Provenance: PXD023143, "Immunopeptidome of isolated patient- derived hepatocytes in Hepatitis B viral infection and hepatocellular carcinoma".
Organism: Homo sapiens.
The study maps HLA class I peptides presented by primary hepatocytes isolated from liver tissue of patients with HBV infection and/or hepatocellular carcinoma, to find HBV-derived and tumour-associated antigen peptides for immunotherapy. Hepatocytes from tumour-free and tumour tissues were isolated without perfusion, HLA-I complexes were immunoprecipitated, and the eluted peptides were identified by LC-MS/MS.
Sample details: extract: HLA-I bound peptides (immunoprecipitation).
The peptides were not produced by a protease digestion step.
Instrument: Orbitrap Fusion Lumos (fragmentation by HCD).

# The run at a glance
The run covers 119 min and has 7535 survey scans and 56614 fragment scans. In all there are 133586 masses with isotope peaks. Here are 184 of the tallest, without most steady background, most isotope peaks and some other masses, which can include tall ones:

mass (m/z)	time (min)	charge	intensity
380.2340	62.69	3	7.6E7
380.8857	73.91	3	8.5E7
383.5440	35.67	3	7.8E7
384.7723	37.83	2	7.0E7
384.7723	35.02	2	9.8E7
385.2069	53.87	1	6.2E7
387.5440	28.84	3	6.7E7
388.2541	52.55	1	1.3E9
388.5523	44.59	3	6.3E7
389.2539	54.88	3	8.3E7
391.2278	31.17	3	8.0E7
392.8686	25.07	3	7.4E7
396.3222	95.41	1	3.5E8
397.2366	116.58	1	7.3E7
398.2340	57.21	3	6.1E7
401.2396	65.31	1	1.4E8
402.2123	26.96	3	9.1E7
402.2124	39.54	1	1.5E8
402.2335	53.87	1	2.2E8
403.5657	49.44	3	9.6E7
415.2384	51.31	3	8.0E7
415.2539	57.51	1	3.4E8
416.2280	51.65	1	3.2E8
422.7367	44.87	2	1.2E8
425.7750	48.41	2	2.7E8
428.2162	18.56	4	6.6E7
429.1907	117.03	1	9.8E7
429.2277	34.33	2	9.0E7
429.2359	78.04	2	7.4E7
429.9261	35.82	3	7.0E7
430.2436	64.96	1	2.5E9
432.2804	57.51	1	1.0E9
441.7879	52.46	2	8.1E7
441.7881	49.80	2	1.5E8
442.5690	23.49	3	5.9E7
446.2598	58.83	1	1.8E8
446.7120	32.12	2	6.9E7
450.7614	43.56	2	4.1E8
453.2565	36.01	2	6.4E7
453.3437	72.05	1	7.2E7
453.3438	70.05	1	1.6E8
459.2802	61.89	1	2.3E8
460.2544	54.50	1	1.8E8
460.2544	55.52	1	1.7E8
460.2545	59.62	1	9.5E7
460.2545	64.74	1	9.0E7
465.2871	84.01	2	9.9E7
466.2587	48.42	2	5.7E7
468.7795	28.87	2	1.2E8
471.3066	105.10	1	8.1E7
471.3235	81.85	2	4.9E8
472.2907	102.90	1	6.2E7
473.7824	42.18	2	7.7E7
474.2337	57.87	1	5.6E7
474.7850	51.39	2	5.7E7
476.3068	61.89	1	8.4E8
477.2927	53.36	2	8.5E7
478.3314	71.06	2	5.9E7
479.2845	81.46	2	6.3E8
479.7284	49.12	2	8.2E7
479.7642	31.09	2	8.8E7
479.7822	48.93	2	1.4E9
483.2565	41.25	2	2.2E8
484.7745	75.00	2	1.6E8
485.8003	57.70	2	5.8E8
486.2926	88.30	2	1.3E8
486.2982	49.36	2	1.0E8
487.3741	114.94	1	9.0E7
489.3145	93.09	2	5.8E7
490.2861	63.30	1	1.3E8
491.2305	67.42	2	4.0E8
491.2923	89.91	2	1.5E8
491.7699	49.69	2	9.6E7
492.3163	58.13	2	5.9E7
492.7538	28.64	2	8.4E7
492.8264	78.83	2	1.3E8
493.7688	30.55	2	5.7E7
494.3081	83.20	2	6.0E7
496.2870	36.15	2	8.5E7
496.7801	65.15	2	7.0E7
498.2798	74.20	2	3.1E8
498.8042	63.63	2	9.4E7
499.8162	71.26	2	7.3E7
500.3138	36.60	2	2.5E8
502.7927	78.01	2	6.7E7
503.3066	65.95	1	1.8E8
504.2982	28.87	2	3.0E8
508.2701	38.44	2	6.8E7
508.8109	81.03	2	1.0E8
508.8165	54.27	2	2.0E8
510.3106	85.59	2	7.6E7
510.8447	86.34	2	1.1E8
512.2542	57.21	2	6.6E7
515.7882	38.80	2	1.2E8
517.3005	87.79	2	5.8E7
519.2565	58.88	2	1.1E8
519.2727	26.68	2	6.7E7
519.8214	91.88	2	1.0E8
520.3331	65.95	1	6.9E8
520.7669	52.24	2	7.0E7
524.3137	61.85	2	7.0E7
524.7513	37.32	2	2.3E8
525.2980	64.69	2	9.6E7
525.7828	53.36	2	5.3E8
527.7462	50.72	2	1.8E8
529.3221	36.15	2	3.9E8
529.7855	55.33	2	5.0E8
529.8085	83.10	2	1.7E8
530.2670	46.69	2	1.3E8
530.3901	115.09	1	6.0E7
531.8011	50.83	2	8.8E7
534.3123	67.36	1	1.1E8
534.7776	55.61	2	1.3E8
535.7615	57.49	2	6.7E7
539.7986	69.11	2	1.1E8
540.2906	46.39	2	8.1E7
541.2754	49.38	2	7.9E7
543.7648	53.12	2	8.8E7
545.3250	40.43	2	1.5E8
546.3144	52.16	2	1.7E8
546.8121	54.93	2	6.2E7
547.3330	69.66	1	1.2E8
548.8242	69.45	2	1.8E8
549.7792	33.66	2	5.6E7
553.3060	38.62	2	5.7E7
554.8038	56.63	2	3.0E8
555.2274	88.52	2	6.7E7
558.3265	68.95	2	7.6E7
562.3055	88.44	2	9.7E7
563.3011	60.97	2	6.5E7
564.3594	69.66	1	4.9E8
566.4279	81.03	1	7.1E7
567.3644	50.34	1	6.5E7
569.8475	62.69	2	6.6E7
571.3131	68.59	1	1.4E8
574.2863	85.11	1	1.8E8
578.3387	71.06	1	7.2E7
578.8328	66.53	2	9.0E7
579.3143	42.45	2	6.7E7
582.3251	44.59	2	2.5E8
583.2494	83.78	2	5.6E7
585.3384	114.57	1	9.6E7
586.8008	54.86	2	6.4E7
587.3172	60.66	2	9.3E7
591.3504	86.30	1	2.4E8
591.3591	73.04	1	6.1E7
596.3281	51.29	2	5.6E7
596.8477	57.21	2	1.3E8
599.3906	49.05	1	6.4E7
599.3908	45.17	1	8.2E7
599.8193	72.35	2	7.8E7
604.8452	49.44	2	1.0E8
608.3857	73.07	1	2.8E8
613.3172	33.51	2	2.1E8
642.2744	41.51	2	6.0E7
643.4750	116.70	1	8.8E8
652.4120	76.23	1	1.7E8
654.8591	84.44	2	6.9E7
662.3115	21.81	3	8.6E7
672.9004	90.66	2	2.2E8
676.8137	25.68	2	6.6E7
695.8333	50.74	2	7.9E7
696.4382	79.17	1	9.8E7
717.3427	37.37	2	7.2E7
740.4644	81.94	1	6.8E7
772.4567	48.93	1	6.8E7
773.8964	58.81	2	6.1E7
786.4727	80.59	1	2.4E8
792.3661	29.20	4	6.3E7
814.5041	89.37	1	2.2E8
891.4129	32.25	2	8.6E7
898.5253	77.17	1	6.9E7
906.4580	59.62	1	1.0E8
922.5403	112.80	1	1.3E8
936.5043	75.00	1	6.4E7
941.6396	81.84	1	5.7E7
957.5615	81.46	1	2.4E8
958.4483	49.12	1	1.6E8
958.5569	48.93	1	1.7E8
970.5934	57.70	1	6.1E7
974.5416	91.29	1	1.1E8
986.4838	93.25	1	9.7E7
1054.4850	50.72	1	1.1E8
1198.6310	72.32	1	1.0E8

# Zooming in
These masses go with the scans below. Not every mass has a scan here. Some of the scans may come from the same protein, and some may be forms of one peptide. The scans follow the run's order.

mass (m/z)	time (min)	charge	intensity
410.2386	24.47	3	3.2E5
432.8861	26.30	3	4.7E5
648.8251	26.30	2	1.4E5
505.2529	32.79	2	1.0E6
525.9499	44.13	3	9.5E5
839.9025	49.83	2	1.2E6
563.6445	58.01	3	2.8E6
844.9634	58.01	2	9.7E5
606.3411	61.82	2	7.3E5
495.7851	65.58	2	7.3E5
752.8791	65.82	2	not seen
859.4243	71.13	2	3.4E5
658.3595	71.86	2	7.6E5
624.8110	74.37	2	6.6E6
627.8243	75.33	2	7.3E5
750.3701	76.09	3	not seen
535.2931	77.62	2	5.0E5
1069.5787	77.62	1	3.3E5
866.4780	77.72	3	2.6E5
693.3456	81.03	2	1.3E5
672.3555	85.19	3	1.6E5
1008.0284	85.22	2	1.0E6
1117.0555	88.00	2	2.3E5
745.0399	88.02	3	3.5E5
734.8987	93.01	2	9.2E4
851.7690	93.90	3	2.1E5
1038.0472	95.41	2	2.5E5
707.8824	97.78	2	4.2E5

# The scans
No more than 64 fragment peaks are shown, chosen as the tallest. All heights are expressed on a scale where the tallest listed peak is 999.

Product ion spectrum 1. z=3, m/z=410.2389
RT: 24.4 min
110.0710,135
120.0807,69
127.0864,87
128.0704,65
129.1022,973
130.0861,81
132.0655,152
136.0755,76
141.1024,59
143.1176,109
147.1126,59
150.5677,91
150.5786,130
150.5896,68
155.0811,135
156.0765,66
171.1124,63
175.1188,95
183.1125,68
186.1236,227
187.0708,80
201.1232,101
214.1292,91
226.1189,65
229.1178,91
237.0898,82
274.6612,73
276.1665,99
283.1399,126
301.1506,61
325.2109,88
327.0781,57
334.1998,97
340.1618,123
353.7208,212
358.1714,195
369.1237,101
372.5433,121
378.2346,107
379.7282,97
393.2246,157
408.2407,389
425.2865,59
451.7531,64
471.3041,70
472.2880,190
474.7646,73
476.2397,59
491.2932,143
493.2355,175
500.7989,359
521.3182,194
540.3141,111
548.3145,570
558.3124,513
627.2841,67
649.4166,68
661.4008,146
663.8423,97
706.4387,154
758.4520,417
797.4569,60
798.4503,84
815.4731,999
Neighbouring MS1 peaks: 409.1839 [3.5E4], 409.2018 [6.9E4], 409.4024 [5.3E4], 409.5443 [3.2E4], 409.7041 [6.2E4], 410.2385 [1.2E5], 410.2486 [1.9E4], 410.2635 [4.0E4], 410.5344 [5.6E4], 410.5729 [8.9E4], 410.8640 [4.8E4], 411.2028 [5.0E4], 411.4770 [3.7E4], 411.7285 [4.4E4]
Candidates:
1. IDGKGPIGSKTR | 99%
From: ATP synthase F(1) complex subunit alpha, mitochondrial (ATP5F1A, P25705)
Annotated peaks: GP-CO internal 127.0864; IG-CO internal 143.1176; GP internal 155.0811; IG internal 171.1124; y1 175.1188; GK internal 186.1236; a2 201.1232; b2 229.1178; y5 2+ 274.6612; y2 276.1665; DGK internal 301.1506; y10 3+ 334.1998; DGKG internal 358.1714; y11 3+ 372.5433; y7 2+ 379.7282; y8 2+ 408.2407; y9 2+ 472.2880; y4 491.2932; y10 2+ 500.7989; y5 548.3145; y11 2+ 558.3124; y6 661.4008; y7 758.4520; y8-H2O 797.4569; y8-NH3 798.4503; y8 815.4731

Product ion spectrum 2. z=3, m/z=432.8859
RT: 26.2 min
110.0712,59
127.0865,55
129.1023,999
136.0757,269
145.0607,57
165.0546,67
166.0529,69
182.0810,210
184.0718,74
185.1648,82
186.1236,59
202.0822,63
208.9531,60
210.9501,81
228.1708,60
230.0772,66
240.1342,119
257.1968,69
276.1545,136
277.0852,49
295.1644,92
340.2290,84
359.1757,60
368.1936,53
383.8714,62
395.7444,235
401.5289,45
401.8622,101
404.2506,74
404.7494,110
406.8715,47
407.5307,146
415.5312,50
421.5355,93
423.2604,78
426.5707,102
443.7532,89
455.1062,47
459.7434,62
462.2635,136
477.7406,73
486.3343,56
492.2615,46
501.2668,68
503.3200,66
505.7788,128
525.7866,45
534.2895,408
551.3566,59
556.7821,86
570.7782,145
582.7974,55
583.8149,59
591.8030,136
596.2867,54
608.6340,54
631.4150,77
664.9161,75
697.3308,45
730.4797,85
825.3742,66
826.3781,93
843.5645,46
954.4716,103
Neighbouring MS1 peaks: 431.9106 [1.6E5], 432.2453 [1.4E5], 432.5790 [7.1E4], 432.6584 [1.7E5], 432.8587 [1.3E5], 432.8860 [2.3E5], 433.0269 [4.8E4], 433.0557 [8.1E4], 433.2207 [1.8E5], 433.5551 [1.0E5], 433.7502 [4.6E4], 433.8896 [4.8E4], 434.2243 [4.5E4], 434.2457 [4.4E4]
Candidates:
1. NDGSDEKKKLY | 99%
From: ATP synthase F(1) complex subunit alpha, mitochondrial (ATP5F1A, P25705)
Annotated peaks: Imm-Y 136.0757; y1 182.0810; a2 202.0822; b2 230.0772; y2 295.1644; y5 2+ 340.2290; y6-H2O 2+ 395.7444; y6 2+ 404.7494; y3 423.2604; y7 2+ 462.2635; DEKK internal 501.2668; y8 2+ 505.7788; y9 2+ 534.2895; y4 551.3566; y10-H2O 2+ 582.7974; y10 2+ 591.8030

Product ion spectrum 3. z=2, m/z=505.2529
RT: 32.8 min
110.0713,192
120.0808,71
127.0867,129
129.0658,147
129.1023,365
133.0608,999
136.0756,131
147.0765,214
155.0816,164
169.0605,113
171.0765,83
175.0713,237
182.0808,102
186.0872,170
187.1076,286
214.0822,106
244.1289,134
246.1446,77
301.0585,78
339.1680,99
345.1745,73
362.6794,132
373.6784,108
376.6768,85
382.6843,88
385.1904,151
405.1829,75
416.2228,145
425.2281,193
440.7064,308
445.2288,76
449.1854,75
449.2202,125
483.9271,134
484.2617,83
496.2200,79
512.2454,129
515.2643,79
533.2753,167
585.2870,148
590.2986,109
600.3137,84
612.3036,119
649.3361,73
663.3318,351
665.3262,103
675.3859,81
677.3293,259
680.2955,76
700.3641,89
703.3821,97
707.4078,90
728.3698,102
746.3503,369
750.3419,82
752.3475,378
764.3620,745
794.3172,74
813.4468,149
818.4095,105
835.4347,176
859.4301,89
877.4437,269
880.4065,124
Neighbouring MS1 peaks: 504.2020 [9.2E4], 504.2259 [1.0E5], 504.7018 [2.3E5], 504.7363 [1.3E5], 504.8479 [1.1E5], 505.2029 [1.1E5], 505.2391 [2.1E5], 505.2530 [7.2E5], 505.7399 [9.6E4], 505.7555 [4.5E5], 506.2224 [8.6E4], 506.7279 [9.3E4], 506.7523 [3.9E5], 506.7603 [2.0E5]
Candidates:
1. SSGLKGM[Oxidation]SLN | 99%
From: ATP synthase F(1) complex subunit alpha, mitochondrial (ATP5F1A, P25705)
Annotated peaks: y1 133.0608; a2 147.0765; b2 175.0713; b3-H2O 214.0822; y2 246.1446; b7 2+ 339.1680; b4 345.1745; b8-H2O 2+ 373.6784; b8 2+ 382.6843; GM[Oxidation]SL internal 405.1829; a7 649.3361; y6 665.3262; b7 677.3293; b8-CH4SO 700.3641; b8-H2O 746.3503; b8 764.3620; b9-CH4SO 813.4468; y8-NH3 818.4095; y8 835.4347; b9-H2O 859.4301; b9 877.4437

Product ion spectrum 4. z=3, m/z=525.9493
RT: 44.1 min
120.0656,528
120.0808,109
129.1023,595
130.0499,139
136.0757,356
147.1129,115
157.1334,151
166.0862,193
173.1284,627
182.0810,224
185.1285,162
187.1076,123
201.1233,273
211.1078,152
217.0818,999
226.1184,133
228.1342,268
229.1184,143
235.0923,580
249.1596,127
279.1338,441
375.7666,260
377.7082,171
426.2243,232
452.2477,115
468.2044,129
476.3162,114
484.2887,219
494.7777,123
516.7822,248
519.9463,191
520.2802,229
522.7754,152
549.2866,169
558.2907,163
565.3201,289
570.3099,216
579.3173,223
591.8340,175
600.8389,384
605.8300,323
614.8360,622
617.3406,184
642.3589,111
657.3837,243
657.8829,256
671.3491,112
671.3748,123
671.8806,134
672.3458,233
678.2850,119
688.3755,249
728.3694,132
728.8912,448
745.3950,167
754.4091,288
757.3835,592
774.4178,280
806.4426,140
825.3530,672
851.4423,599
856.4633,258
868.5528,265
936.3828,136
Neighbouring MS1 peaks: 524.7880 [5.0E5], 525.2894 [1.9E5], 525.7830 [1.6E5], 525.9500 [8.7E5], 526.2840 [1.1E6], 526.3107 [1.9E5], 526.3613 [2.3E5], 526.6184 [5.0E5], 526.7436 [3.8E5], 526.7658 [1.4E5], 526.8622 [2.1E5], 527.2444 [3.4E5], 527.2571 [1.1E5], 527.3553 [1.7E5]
Candidates:
1. IGDRQTGKTSIAIDT | 99%
From: ATP synthase F(1) complex subunit alpha, mitochondrial (ATP5F1A, P25705)
Annotated peaks: y1 120.0656; y2-H2O 217.0818; y2 235.0923; precursor-H2O 3+ 519.9463; precursor-H2O 3+ isotope 520.2802; b10 2+ 522.7754; b11 2+ 579.3173; b12-H2O 2+ 605.8300; b12 2+ 614.8360; b6 671.3491; b13 2+ 671.3748; b13 2+ isotope 671.8806; b7 728.3694; b14 2+ 728.8912; b8 856.4633

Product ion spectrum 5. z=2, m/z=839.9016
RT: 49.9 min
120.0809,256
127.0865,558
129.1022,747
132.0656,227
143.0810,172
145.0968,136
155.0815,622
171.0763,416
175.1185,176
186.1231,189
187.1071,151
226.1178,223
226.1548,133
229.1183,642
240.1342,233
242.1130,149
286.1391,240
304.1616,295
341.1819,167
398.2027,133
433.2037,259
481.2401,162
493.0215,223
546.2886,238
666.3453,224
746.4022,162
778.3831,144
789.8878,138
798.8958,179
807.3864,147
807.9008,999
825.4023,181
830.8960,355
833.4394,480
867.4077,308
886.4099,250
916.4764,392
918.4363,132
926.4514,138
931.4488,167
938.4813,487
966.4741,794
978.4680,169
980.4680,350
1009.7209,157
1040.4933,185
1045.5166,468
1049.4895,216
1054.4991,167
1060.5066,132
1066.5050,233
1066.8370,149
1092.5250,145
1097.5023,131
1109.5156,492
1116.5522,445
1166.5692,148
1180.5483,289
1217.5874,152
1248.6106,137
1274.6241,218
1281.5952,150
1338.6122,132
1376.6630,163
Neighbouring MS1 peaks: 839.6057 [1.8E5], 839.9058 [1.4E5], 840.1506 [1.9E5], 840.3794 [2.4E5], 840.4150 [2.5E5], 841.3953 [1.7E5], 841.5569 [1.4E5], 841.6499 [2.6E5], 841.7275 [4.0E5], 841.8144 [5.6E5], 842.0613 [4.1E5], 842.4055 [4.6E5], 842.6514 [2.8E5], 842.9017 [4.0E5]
Candidates:
1. [Gln->pyro-Glu]-QKTGTAEM[Oxidation]SSILEER | 99%
From: ATP synthase F(1) complex subunit alpha, mitochondrial (ATP5F1A, P25705)
Annotated peaks: y1 175.1185; b2 240.1342; y2 304.1616; b3 341.1819; b4 398.2027; y3 433.2037; b5-H2O 481.2401; y4 546.2886; y6 746.4022; precursor-CH4SO 2+ 807.9008; precursor-H2O 2+ 830.8960; y7 833.4394; y8-CH4SO 916.4764; y8 980.4680; y9-CH4SO 1045.5166; y9 1109.5156; y10-CH4SO 1116.5522; y10 1180.5483; y12-CH4SO 1274.6241; y11 1281.5952; y12 1338.6122

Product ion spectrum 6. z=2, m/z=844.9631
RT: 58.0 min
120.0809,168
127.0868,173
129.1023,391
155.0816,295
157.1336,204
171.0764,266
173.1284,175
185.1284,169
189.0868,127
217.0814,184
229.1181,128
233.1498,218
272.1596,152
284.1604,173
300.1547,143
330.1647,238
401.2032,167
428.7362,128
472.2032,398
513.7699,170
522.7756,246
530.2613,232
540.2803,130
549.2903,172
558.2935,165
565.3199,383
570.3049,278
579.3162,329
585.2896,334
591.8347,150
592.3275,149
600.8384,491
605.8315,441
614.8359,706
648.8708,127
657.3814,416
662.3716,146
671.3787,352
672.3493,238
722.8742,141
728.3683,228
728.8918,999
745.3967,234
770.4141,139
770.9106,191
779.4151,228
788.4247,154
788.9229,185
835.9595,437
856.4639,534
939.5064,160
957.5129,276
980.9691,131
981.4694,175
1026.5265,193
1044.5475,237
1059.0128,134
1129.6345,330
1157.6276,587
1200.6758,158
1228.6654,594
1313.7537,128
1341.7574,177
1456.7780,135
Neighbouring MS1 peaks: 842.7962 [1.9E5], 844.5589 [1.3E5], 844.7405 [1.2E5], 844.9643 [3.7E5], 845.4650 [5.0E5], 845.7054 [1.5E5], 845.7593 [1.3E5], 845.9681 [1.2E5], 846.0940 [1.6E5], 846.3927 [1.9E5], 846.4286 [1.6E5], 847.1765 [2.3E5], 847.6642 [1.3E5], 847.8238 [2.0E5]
Relative to scan 4, the neutral mass is about 113.09 Da heavier. Shared peaks include scan 4's b7, b8, b10 2+, b11 2+, b12 2+, b13 2+ and b14 2+. Moved by the same mass: scan 4's y1 to 233.1498 (y2 here).
Candidates:
1. IGDRQTGKTSIAIDTI | 99%
From: ATP synthase F(1) complex subunit alpha, mitochondrial (ATP5F1A, P25705)
Annotated peaks: IA-CO internal 157.1336; TS-H2O internal 171.0764; IA internal 185.1284; TS internal 189.0868; DT internal 217.0814; ID internal 229.1181; y2 233.1498; SIA internal 272.1596; AID internal 300.1547; y3-H2O 330.1647; AIDT internal 401.2032; b8 2+ 428.7362; b10-H2O 2+ 513.7699; b10 2+ 522.7756; b5 570.3049; b11 2+ 579.3162; b12-H2O 2+ 605.8315; b12 2+ 614.8359; b13-H2O 2+ 662.3716; b13 2+ 671.3787; b7 728.3683; b14 2+ 728.8918; b15-H2O 2+ 770.4141; b15-H2O 2+ isotope 770.9106; b15 2+ 779.4151; y15 2+ 788.4247; y15 2+ isotope 788.9229; precursor-H2O 2+ 835.9595; b8 856.4639; b9-H2O 939.5064; b9 957.5129; b10-H2O 1026.5265; b10 1044.5475; a11 1129.6345; b11 1157.6276; a12 1200.6758; b12 1228.6654; a13 1313.7537; b13 1341.7574; b14 1456.7780

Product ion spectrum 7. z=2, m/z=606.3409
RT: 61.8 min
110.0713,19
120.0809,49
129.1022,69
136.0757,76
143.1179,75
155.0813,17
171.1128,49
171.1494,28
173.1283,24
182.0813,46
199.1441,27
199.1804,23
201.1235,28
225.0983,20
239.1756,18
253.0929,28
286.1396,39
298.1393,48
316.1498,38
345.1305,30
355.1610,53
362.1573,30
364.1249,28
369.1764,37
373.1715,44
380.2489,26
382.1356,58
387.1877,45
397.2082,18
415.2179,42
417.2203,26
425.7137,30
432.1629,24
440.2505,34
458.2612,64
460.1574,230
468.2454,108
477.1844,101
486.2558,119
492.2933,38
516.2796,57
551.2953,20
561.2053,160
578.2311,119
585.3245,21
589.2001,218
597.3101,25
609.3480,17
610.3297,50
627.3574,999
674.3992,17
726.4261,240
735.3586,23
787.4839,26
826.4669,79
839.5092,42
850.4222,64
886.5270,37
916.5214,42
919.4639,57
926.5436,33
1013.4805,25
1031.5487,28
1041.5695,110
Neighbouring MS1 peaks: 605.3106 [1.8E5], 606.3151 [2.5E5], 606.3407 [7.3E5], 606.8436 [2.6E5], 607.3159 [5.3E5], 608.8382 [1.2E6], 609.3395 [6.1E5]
Candidates:
1. AVDSLVPIGRGQ | 99%
From: ATP synthase F(1) complex subunit alpha, mitochondrial (ATP5F1A, P25705)
Annotated peaks: a2 143.1179; b2 171.1128; SL-CO internal 173.1283; SL internal 201.1235; b3 286.1396; DSL-H2O internal 298.1393; DSL internal 316.1498; b4-H2O 355.1610; b4 373.1715; VDSL internal 415.2179; y4 417.2203; a5 458.2612; b5-H2O 468.2454; b5 486.2558; b6 585.3245; y6-NH3 610.3297; y6 627.3574; y7 726.4261; y8 839.5092; y9 926.5436; y10 1041.5695

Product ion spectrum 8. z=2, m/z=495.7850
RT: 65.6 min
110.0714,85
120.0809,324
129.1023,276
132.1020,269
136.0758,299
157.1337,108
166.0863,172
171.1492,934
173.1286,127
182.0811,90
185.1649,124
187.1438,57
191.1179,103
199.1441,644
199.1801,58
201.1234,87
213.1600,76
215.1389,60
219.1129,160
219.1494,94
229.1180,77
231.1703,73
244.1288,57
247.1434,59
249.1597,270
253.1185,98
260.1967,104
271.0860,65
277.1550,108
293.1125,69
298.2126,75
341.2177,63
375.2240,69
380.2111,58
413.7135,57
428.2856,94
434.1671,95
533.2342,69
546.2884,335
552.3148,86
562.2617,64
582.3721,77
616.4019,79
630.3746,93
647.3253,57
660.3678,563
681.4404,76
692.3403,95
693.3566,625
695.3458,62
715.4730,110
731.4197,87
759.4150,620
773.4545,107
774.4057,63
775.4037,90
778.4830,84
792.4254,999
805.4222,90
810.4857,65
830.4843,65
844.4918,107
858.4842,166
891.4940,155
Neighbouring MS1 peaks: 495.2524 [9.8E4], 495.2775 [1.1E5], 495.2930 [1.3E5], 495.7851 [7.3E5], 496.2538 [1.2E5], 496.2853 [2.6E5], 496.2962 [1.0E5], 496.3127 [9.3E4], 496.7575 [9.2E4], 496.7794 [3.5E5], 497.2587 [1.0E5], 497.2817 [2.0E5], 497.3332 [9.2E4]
Candidates:
1. VVVFGNDKL | 99%
From: ATP synthase F(1) complex subunit alpha, mitochondrial (ATP5F1A, P25705)
Annotated peaks: Imm-F 120.0809; y1 132.1020; a2 171.1492; b2 199.1441; VF-CO internal 219.1494; DK internal 244.1288; VF internal 247.1434; y2 260.1967; b3 298.2126; y3 375.2240; FGND internal 434.1671; y5 546.2884; y6 693.3566; y7-NH3 775.4037; y7 792.4254; y8 891.4940

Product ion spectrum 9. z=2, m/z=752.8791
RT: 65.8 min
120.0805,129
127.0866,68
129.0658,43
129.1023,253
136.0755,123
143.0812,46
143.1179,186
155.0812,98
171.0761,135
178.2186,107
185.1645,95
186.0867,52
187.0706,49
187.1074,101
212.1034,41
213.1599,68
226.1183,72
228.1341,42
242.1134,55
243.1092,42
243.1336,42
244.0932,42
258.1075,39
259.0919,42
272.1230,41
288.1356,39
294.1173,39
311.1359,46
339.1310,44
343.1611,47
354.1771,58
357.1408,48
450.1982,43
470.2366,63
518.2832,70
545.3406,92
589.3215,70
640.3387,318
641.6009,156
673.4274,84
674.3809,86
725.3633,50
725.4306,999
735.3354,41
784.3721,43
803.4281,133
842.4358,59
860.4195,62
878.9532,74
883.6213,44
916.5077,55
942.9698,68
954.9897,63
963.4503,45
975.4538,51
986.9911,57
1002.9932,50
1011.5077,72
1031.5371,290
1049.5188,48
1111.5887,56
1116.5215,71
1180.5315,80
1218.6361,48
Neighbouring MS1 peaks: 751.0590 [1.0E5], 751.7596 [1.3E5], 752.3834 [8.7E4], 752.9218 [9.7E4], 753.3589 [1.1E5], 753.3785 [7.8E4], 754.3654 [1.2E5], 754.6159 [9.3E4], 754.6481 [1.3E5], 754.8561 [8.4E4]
Candidates:
1. ADTSVDLEETGRVL | 90%
From: ATP synthase F(1) complex subunit alpha, mitochondrial (ATP5F1A, P25705)
Annotated peaks: b2 187.0706; y2-H2O 213.1599; b4-H2O 357.1408; y5 545.3406; y6 674.3809; y7 803.4281; y8 916.5077; y9 1031.5371

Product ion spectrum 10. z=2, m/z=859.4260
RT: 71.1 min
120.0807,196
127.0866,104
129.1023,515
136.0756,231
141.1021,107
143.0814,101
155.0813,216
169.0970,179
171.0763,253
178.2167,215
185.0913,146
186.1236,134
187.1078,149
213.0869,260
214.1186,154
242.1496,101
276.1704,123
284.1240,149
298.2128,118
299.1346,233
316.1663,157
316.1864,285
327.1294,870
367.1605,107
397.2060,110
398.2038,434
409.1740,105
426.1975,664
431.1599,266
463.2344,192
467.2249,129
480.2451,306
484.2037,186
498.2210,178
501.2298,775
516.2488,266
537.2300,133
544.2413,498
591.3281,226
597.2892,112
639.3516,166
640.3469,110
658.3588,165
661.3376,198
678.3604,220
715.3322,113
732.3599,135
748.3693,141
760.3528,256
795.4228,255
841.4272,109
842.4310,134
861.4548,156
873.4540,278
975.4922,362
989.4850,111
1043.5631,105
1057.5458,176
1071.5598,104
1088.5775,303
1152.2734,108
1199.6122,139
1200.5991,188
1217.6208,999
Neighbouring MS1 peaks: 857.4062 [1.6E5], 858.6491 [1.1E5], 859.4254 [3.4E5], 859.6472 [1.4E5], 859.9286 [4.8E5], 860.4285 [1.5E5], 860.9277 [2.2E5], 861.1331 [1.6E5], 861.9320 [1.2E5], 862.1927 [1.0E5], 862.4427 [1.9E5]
Candidates:
1. SSGLKGMSLNLEPDNVG | 90%
From: ATP synthase F(1) complex subunit alpha, mitochondrial (ATP5F1A, P25705)
Annotated peaks: PDN internal 327.1294; PDNV internal 426.1975; y5-NH3 484.2037; y5 501.2298; b7 661.3376; b8 748.3693; b9 861.4548; b10 975.4922; b11-NH3 1071.5598; b11 1088.5775; b12-H2O 1199.6122; b12-NH3 1200.5991; b12 1217.6208

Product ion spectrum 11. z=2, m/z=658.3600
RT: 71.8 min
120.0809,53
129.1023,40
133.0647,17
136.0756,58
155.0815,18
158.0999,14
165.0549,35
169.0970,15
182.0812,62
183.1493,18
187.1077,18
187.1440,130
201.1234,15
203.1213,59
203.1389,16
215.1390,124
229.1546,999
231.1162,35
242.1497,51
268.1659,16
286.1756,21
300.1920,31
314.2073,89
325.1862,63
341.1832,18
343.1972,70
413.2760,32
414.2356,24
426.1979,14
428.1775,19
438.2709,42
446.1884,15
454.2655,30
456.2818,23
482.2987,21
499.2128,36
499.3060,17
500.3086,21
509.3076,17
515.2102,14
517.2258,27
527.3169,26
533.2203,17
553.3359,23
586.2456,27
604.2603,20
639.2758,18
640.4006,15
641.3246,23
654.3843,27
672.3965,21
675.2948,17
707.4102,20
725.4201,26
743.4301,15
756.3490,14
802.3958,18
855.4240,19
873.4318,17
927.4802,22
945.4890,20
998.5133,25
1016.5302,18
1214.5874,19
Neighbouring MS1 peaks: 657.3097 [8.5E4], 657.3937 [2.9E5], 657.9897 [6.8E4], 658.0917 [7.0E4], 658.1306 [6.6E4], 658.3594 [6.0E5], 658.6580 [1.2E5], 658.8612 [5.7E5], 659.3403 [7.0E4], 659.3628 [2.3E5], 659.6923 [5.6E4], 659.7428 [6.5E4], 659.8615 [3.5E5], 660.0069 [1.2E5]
Candidates:
1. TIVVSATASDAAPL | 99%
From: ATP synthase F(1) complex subunit alpha, mitochondrial (ATP5F1A, P25705)
Annotated peaks: AP internal 169.0970; VS internal 187.1077; a2 187.1440; b2 215.1390; y2 229.1546; VVS-H2O internal 268.1659; VVS internal 286.1756; y3 300.1920; b3 314.2073; b4 413.2760; b5-H2O 482.2987; b5 500.3086; b6-H2O 553.3359; b7-H2O 654.3843; b7 672.3965; b8-H2O 725.4201; b8 743.4301; b10-H2O 927.4802; b10 945.4890; b11-H2O 998.5133; b11 1016.5302

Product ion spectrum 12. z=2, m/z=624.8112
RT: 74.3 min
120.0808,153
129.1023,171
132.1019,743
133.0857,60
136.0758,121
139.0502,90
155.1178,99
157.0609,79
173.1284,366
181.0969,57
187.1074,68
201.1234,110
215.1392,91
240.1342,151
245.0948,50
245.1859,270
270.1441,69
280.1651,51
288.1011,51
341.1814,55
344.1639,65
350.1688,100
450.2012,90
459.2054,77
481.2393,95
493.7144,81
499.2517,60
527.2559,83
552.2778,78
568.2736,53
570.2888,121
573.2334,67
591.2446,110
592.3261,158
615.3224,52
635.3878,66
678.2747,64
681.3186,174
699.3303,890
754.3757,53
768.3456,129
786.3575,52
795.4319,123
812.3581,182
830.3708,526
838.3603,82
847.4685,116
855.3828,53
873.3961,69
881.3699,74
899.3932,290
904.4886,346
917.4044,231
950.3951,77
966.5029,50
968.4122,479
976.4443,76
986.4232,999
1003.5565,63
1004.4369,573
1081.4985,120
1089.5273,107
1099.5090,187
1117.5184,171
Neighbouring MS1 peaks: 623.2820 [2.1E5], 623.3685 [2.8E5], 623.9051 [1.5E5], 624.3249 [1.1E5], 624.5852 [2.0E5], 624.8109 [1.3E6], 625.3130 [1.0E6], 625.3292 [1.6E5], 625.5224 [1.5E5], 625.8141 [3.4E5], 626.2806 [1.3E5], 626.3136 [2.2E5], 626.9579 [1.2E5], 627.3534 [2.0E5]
Candidates:
1. [Gln->pyro-Glu]-QKTGTAEMSSIL | 99%
From: ATP synthase F(1) complex subunit alpha, mitochondrial (ATP5F1A, P25705)
Annotated peaks: y1 132.1019; SI-CO internal 173.1284; SI internal 201.1234; b2 240.1342; y2 245.1859; b3 341.1814; b7 2+ 350.1688; b9-H2O 2+ 450.2012; b9 2+ 459.2054; b5-H2O 481.2393; b10-H2O 2+ 493.7144; b5 499.2517; b6-H2O 552.2778; b6 570.2888; b7-H2O 681.3186; b7 699.3303; b8-H2O 812.3581; b8 830.3708; b9-H2O 899.3932; b9 917.4044; a10 976.4443; b10-H2O 986.4232; b10 1004.4369; a11 1089.5273; b11-H2O 1099.5090; b11 1117.5184
Probably mixed in: M[Oxidation]PVGPDAILRY (2+), giving b2 245.0948; b3 344.1639; y5 635.3878; y7 847.4685; y8 904.4886; y9 1003.5565

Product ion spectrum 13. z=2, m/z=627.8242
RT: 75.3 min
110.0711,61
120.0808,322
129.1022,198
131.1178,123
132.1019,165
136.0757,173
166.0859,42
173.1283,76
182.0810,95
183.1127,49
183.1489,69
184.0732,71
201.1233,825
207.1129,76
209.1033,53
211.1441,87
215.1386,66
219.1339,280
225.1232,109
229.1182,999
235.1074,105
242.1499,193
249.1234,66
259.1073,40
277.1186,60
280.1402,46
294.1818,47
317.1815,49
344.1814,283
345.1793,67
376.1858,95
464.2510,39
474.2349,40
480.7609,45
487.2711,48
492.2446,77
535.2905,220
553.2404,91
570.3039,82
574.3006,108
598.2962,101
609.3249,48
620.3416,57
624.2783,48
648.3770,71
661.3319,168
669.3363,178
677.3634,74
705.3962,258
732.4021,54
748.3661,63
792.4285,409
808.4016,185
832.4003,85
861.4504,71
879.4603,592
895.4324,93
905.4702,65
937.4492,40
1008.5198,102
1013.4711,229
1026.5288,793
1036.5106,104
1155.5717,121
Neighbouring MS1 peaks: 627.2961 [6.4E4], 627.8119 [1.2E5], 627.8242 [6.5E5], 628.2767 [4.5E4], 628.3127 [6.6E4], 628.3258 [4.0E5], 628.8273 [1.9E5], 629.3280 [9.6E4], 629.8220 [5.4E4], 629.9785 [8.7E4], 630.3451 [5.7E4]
Candidates:
1. VEFSSGLKGMSL | 99%
From: ATP synthase F(1) complex subunit alpha, mitochondrial (ATP5F1A, P25705)
Annotated peaks: Imm-F 120.0808; y1 132.1019; a2 201.1233; FS-CO internal 207.1129; y2 219.1339; b2 229.1182; FS internal 235.1074; EF-CO internal 249.1234; EF-H2O internal 259.1073; EF internal 277.1186; SSGL internal 345.1793; b3 376.1858; y5 535.2905; y6 648.3770; y7 705.3962; y8 792.4285; y9-H2O 861.4504; y9 879.4603; b9 905.4702; y10-H2O 1008.5198; y10 1026.5288; b10 1036.5106; y11 1155.5717

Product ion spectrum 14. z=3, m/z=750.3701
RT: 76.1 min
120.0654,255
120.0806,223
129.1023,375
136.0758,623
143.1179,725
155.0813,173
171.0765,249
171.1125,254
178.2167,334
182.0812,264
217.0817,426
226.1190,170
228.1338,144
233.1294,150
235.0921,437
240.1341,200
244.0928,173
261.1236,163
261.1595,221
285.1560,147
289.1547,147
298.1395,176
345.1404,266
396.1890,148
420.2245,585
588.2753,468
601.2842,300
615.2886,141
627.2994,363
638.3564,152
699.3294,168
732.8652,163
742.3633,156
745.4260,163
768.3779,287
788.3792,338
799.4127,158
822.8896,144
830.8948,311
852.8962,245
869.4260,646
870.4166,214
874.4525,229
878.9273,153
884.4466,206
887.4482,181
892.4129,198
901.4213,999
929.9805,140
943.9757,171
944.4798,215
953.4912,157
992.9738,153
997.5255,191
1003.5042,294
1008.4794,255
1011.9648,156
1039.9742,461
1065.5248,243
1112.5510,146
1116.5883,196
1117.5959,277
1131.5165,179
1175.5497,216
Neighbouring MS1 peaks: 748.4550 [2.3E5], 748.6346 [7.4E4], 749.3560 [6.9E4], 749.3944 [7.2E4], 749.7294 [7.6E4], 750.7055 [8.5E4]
Relative to scan 5, this peptide measures about 570.30 Da heavier. Recurring here: scan 5's b2. Shifted by that mass: scan 5's y1 to 745.4260 (y7 here), y3 to 1003.5042 (y9 here), y4 to 1116.5883 (y10 here).
Candidates:
1. [Gln->pyro-Glu]-QKTGTAEM[Oxidation]SSILEERILGADT | 99%
From: ATP synthase F(1) complex subunit alpha, mitochondrial (ATP5F1A, P25705)
Annotated peaks: y1 120.0654; y2-H2O 217.0817; y2 235.0921; b2 240.1341; GAD internal 244.0928; y4-H2O 345.1404; b12-NH3 2+ 615.2886; b7 699.3294; y7 745.4260; b15 2+ 830.8948; b16-NH3 2+ 878.9273; b17 2+ 943.9757; b17 2+ isotope 944.4798; y9 1003.5042; b20 2+ 1065.5248; y10 1116.5883

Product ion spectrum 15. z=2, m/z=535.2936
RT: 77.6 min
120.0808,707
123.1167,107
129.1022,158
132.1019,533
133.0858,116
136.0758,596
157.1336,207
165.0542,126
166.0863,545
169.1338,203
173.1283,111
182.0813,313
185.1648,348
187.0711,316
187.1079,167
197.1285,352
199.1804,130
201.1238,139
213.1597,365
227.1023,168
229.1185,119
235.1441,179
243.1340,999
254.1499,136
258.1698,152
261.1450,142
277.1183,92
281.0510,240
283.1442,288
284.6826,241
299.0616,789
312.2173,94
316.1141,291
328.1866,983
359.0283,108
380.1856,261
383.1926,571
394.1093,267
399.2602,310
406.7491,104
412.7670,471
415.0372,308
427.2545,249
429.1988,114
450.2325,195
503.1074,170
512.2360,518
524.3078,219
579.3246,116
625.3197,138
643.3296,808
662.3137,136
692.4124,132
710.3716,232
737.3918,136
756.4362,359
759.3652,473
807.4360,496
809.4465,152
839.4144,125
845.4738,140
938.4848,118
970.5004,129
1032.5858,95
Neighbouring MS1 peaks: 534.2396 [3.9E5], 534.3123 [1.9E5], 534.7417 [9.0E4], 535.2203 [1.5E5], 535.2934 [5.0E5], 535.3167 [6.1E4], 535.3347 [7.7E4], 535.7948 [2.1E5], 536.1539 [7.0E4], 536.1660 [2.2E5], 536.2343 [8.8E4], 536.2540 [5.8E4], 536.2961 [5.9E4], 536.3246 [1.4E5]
Candidates:
1. IVDVPVGEEL | 99%
From: ATP synthase F(1) complex subunit alpha, mitochondrial (ATP5F1A, P25705)
Annotated peaks: y1 132.1019; a2 185.1648; b2 213.1597; y2-H2O 243.1340; PVG internal 254.1499; y2 261.1450; GEE internal 316.1141; b3 328.1866; PVGE internal 383.1926; a4 399.2602; b4 427.2545; y4-H2O 429.1988; PVGEE internal 512.2360; b5 524.3078; y6-H2O 625.3197; y6 643.3296; b8 809.4465; y8-H2O 839.4144; b9 938.4848
Probably mixed in: VYDLSIRGF (2+), giving y1 166.0863; y5 579.3246; y6 692.4124; y7 807.4360; y8 970.5004

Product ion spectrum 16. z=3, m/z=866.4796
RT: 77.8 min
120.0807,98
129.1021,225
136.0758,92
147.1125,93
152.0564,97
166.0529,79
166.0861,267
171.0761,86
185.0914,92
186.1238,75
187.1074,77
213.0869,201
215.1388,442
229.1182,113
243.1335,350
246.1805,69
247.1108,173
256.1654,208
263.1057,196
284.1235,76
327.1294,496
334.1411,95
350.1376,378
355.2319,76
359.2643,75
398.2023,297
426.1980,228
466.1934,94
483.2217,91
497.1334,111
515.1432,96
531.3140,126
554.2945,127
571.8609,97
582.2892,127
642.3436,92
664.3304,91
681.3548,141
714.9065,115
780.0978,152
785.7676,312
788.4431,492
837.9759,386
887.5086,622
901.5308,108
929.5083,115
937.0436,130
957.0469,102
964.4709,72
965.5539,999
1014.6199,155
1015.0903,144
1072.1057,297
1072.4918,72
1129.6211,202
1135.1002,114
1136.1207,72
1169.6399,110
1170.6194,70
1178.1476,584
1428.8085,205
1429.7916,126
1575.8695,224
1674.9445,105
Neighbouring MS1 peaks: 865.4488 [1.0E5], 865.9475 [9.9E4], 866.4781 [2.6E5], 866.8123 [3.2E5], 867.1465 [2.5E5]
Candidates:
1. LEPDNVGVVVFGNDKLIKEGDIVK | 99%
From: ATP synthase F(1) complex subunit alpha, mitochondrial (ATP5F1A, P25705)
Annotated peaks: Imm-F 120.0807; y1-H2O 129.1021; y1 147.1125; PD-CO internal 185.0914; PD internal 213.0869; a2 215.1388; DI internal 229.1182; b2 243.1335; y2 246.1805; VGV internal 256.1654; PDN internal 327.1294; VGVV internal 355.2319; y3 359.2643; PDNV internal 426.1980; PDNVG internal 483.2217; y5 531.3140; y10 2+ 571.8609; PDNVGV internal 582.2892; y6-H2O 642.3436; y13 2+ 714.9065; y22 3+ 785.7676; y7 788.4431; y15 2+ 837.9759; y16 2+ 887.5086; y8 901.5308; y17 2+ 937.0436; y18-NH3 2+ 957.0469; y18 2+ 965.5539; y9 1014.6199; y19 2+ 1015.0903; y20 2+ 1072.1057; y21 2+ 1129.6211; y22 2+ 1178.1476; y13 1428.8085; y14 1575.8695; y15 1674.9445

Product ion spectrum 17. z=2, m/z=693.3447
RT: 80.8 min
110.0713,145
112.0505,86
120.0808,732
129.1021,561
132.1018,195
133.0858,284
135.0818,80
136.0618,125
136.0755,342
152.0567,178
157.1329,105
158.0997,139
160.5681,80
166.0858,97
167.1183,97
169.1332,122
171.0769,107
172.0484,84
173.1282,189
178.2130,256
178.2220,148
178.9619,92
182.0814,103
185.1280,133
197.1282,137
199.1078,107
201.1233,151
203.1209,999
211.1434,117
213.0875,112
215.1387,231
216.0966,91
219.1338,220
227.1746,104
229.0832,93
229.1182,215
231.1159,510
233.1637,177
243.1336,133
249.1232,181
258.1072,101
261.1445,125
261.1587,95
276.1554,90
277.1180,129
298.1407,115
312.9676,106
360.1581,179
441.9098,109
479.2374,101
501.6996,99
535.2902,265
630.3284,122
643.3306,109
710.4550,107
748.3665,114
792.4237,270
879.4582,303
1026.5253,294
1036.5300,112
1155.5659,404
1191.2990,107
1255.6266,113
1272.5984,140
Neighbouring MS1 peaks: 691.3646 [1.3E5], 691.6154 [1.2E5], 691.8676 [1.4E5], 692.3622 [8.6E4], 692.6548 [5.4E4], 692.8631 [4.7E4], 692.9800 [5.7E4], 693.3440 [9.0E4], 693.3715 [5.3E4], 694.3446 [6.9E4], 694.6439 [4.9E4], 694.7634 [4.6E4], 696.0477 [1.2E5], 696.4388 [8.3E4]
Against scan 13, the neutral mass is about 131.04 Da heavier. Recurring here: scan 13's y1, y2, y5, y8, y9, y10 and y11. Moved by the same mass: that scan's b2 to 360.1581 (b3 here).
Candidates:
1. MVEFSSGLKGMSL | 99%
From: ATP synthase F(1) complex subunit alpha, mitochondrial (ATP5F1A, P25705)
Annotated peaks: Imm-F 120.0808; y1 132.1018; y2-H2O 201.1233; a2 203.1209; y2 219.1338; b2 231.1159; b3 360.1581; y5 535.2902; y8 792.4237; y9 879.4582; y10 1026.5253; y11 1155.5659

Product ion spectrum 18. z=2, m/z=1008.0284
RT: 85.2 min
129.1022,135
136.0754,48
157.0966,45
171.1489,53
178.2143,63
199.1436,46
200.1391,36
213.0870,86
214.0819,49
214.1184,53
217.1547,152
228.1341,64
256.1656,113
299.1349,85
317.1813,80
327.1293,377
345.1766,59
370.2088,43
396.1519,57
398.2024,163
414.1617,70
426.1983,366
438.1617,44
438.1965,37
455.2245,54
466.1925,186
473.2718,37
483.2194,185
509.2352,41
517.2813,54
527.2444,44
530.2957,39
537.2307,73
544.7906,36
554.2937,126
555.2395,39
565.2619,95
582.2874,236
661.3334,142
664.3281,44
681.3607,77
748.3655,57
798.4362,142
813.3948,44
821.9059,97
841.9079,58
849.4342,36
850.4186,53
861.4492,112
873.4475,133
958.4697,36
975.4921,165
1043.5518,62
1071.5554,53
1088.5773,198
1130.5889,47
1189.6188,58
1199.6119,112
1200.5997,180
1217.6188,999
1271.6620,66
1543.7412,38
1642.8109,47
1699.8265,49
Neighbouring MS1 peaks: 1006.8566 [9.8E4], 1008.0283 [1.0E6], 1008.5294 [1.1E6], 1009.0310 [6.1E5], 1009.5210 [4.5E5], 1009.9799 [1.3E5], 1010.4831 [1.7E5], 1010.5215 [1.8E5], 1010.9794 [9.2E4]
Against scan 10, the neutral mass is about 297.20 Da heavier. Recurring here: scan 10's b7, b8, b9, b10, b11 and b12. Moved by the same mass: that scan's y5 to 798.4362 (y8 here).
Candidates:
1. SSGLKGMSLNLEPDNVGVVV | 99%
From: ATP synthase F(1) complex subunit alpha, mitochondrial (ATP5F1A, P25705)
Annotated peaks: VG-CO internal 129.1022; VG internal 157.0966; y2-H2O 199.1436; LN-CO internal 200.1391; PD internal 213.0870; b3-H2O 214.0819; NV internal 214.1184; y2 217.1547; LN internal 228.1341; VGV internal 256.1656; a4 317.1813; PDN internal 327.1293; b4 345.1766; NVGV internal 370.2088; PDNV internal 426.1983; b5 473.2718; PDNVG internal 483.2194; b6 530.2957; b11 2+ 544.7906; PDNVGV internal 582.2874; b7 661.3334; b8 748.3655; y8 798.4362; b16-NH3 2+ 813.3948; b16 2+ 821.9059; b17-NH3 2+ 841.9079; b17 2+ 850.4186; b9 861.4492; b10-NH3 958.4697; b10 975.4921; b11-NH3 1071.5554; b11 1088.5773; a12 1189.6188; b12-H2O 1199.6119; b12-NH3 1200.5997; b12 1217.6188; b15 1543.7412; b16 1642.8109; b17 1699.8265

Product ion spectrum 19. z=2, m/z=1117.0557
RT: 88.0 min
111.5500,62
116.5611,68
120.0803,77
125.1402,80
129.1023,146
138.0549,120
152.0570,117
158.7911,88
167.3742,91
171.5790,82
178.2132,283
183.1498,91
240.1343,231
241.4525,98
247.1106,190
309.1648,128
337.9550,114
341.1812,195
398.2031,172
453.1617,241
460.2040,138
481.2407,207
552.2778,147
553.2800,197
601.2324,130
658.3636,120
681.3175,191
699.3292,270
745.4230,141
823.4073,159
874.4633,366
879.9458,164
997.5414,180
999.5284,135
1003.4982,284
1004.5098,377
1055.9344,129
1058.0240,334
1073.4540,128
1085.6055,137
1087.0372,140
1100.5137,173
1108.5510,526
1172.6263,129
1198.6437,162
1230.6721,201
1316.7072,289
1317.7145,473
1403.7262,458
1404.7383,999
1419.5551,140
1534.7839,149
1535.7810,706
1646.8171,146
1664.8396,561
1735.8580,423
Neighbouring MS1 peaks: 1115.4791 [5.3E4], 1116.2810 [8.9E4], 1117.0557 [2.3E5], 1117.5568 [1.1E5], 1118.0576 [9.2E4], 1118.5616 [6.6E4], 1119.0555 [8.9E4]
Against scan 14, this peptide measures about 15.99 Da lighter. Recurring here: that scan's b2, b7, y7 and y9.
Candidates:
1. [Gln->pyro-Glu]-QKTGTAEMSSILEERILGADT | 90%
From: ATP synthase F(1) complex subunit alpha, mitochondrial (ATP5F1A, P25705)
Annotated peaks: b2 240.1343; b3 341.1812; b4 398.2031; b5-H2O 481.2407; b6-H2O 552.2778; b7-H2O 681.3175; b7 699.3292; y7 745.4230; y15-H2O 2+ 823.4073; y8 874.4633; y9 1003.4982; precursor-NH3 2+ 1108.5510; y12 1316.7072; y13 1403.7262; y14 1534.7839

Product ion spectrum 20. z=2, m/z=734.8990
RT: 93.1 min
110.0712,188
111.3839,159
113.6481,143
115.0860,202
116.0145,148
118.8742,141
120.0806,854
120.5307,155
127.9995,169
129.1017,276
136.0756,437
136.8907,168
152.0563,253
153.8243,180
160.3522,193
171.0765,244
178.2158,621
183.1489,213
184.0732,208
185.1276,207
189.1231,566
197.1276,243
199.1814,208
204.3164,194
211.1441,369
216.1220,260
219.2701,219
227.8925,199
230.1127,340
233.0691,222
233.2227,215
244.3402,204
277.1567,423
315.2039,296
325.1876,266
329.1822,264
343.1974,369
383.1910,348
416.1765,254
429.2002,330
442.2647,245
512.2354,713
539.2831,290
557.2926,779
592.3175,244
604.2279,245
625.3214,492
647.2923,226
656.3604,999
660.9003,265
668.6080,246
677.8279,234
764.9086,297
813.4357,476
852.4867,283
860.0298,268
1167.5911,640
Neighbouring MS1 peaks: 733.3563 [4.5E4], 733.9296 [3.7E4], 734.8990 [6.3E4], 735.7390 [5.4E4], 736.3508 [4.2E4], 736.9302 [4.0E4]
Candidates:
1. TGAIVDVPVGEELLG | 99%
From: ATP synthase F(1) complex subunit alpha, mitochondrial (ATP5F1A, P25705)
Annotated peaks: y2 189.1231; b3 230.1127; a4 315.2039; b4-H2O 325.1876; b4 343.1974; PVGE internal 383.1910; GEEL internal 429.2002; b5 442.2647; PVGEE internal 512.2354; b6-H2O 539.2831; b6 557.2926; PVGEEL internal 625.3214; b7 656.3604; y8 813.4357; b9 852.4867; b12 1167.5911

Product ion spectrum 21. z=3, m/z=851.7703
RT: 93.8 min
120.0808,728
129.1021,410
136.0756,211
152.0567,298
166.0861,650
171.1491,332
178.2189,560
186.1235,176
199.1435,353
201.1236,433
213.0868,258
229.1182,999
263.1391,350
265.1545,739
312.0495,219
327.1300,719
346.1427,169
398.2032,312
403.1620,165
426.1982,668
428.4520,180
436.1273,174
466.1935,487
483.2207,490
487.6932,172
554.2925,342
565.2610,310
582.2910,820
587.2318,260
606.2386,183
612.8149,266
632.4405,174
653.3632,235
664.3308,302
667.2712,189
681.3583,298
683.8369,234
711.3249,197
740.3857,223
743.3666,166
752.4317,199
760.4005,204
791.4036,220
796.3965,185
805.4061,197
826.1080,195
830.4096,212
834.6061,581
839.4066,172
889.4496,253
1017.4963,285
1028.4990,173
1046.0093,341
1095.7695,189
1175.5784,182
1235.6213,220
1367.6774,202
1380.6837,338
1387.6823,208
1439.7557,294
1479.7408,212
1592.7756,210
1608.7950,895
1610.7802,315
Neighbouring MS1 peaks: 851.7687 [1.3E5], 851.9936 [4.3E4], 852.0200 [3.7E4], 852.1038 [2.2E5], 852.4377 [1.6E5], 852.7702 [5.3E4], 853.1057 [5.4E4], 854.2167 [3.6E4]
Candidates:
1. VEFSSGLKGM[Oxidation]SLNLEPDNVGVVVF | 90%
From: ATP synthase F(1) complex subunit alpha, mitochondrial (ATP5F1A, P25705)
Annotated peaks: Imm-F 120.0808; y1 166.0861; a2 201.1236; b2 229.1182; y2 265.1545; PDN internal 327.1300; PDNV internal 426.1982; PDNVG internal 483.2207; PDNVGV internal 582.2910; b13 2+ 683.8369; b14 2+ 740.3857; b19 2+ 1017.4963; b20 2+ 1046.0093; b14 1479.7408; b15 1608.7950

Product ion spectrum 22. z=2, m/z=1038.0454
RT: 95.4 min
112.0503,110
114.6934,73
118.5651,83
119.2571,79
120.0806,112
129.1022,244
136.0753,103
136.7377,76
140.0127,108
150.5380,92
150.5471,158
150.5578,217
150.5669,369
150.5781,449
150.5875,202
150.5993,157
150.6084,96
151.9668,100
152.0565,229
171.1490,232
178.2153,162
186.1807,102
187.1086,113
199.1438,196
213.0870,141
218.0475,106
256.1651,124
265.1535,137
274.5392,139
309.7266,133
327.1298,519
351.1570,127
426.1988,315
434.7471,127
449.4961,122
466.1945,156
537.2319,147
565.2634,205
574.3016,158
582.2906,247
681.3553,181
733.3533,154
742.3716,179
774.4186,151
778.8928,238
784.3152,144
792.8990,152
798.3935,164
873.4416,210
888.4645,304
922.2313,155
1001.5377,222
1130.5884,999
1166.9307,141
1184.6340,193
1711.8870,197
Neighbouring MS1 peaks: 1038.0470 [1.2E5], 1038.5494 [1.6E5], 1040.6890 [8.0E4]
Compared with scan 21, this peptide measures about 478.21 Da lighter. The peaks in common include that scan's y2. Shifted by that mass: that scan's b14 to 1001.5377 (b10 here), b15 to 1130.5884 (b11 here).
Candidates:
1. SGLKGMSLNLEPDNVGVVVF | 90%
From: ATP synthase F(1) complex subunit alpha, mitochondrial (ATP5F1A, P25705)
Annotated peaks: Imm-F 120.0806; VGV internal 256.1651; y2 265.1535; PDN internal 327.1298; PDNV internal 426.1988; b6 574.3016; PDNVGV internal 582.2906; b8 774.4186; b16-NH3 2+ 798.3935; b9 888.4645; b10 1001.5377; b11 1130.5884; b17 1711.8870

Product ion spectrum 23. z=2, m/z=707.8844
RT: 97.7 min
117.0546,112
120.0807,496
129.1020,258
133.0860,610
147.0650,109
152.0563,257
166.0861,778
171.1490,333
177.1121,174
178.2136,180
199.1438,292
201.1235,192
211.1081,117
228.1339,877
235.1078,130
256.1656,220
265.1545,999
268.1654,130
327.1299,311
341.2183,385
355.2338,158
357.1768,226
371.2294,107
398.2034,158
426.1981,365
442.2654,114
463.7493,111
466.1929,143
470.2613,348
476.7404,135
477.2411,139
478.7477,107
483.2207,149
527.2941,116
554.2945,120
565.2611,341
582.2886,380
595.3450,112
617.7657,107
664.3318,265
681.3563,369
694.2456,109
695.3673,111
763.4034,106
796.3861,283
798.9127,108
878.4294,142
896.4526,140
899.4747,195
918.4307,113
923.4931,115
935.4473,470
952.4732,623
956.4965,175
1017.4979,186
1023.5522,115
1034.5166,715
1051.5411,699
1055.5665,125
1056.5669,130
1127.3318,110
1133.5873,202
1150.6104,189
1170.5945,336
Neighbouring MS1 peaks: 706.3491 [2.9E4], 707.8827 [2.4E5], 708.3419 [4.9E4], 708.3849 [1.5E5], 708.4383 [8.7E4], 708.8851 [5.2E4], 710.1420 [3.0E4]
Relative to scan 22, the neutral mass is about 660.32 Da lighter. The peaks in common include scan 22's y2. Shifted by that mass: that scan's b10 to 341.2183 (b3 here), b11 to 470.2613 (b4 here), b17 to 1051.5411 (b10 here).
Candidates:
1. LNLEPDNVGVVVF | 99%
From: ATP synthase F(1) complex subunit alpha, mitochondrial (ATP5F1A, P25705)
Annotated peaks: Imm-F 120.0807; y1 166.0861; VV-CO internal 171.1490; VV internal 199.1438; b2-NH3 211.1081; b2 228.1339; VGV internal 256.1656; y2 265.1545; PDN internal 327.1299; b3 341.2183; VGVV internal 355.2338; NLE internal 357.1768; PDNV internal 426.1981; a4 442.2654; b4 470.2613; PDNVG internal 483.2207; PDNVGV internal 582.2886; b6-H2O 664.3318; b7 796.3861; b8-NH3 878.4294; b9-NH3 935.4473; b9 952.4732; a10 1023.5522; b10-NH3 1034.5166; b10 1051.5411; b11-NH3 1133.5873; b11 1150.6104; y11-NH3 1170.5945

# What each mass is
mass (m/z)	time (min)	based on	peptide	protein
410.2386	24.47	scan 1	IDGKGPIGSKTR	ATP5F1A
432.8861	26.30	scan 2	NDGSDEKKKLY	ATP5F1A
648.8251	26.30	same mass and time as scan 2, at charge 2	NDGSDEKKKLY	ATP5F1A
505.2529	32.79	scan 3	SSGLKGM[Oxidation]SLN	ATP5F1A
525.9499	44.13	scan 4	IGDRQTGKTSIAIDT	ATP5F1A
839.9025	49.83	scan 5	[Gln->pyro-Glu]-QKTGTAEM[Oxidation]SSILEER	ATP5F1A
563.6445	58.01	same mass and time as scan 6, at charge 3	IGDRQTGKTSIAIDTI	ATP5F1A
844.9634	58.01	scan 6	IGDRQTGKTSIAIDTI	ATP5F1A
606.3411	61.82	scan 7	AVDSLVPIGRGQ	ATP5F1A
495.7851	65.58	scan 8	VVVFGNDKL	ATP5F1A
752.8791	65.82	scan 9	ADTSVDLEETGRVL	ATP5F1A
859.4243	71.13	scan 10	SSGLKGMSLNLEPDNVG	ATP5F1A
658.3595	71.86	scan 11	TIVVSATASDAAPL	ATP5F1A
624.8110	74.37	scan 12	[Gln->pyro-Glu]-QKTGTAEMSSIL	ATP5F1A
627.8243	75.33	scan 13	VEFSSGLKGMSL	ATP5F1A
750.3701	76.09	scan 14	[Gln->pyro-Glu]-QKTGTAEM[Oxidation]SSILEERILGADT	ATP5F1A
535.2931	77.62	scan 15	IVDVPVGEEL	ATP5F1A
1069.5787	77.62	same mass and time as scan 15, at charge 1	IVDVPVGEEL	ATP5F1A
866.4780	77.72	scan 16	LEPDNVGVVVFGNDKLIKEGDIVK	ATP5F1A
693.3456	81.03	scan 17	MVEFSSGLKGMSL	ATP5F1A
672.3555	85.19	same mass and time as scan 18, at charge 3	SSGLKGMSLNLEPDNVGVVV	ATP5F1A
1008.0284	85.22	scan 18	SSGLKGMSLNLEPDNVGVVV	ATP5F1A
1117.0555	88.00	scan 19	[Gln->pyro-Glu]-QKTGTAEMSSILEERILGADT	ATP5F1A
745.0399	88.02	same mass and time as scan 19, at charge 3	[Gln->pyro-Glu]-QKTGTAEMSSILEERILGADT	ATP5F1A
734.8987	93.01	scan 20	TGAIVDVPVGEELLG	ATP5F1A
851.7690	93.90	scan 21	VEFSSGLKGM[Oxidation]SLNLEPDNVGVVVF	ATP5F1A
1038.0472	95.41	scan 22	SGLKGMSLNLEPDNVGVVVF	ATP5F1A
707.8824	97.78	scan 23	LNLEPDNVGVVVF	ATP5F1A

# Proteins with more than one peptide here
- Scans 1, 2, 3, 4, 5, 6, 7, 8, 9, 10, 11, 12, 13, 14, 15, 16, 17, 18, 19, 20, 21, 22 and 23: 22 peptides of ATP synthase F(1) complex subunit alpha, mitochondrial (ATP5F1A, P25705). These scans cover residues 44-75, 95-132, 134-148, 158-169, 195-206, 211-226, 233-243 and 272-285 of its 553 residues.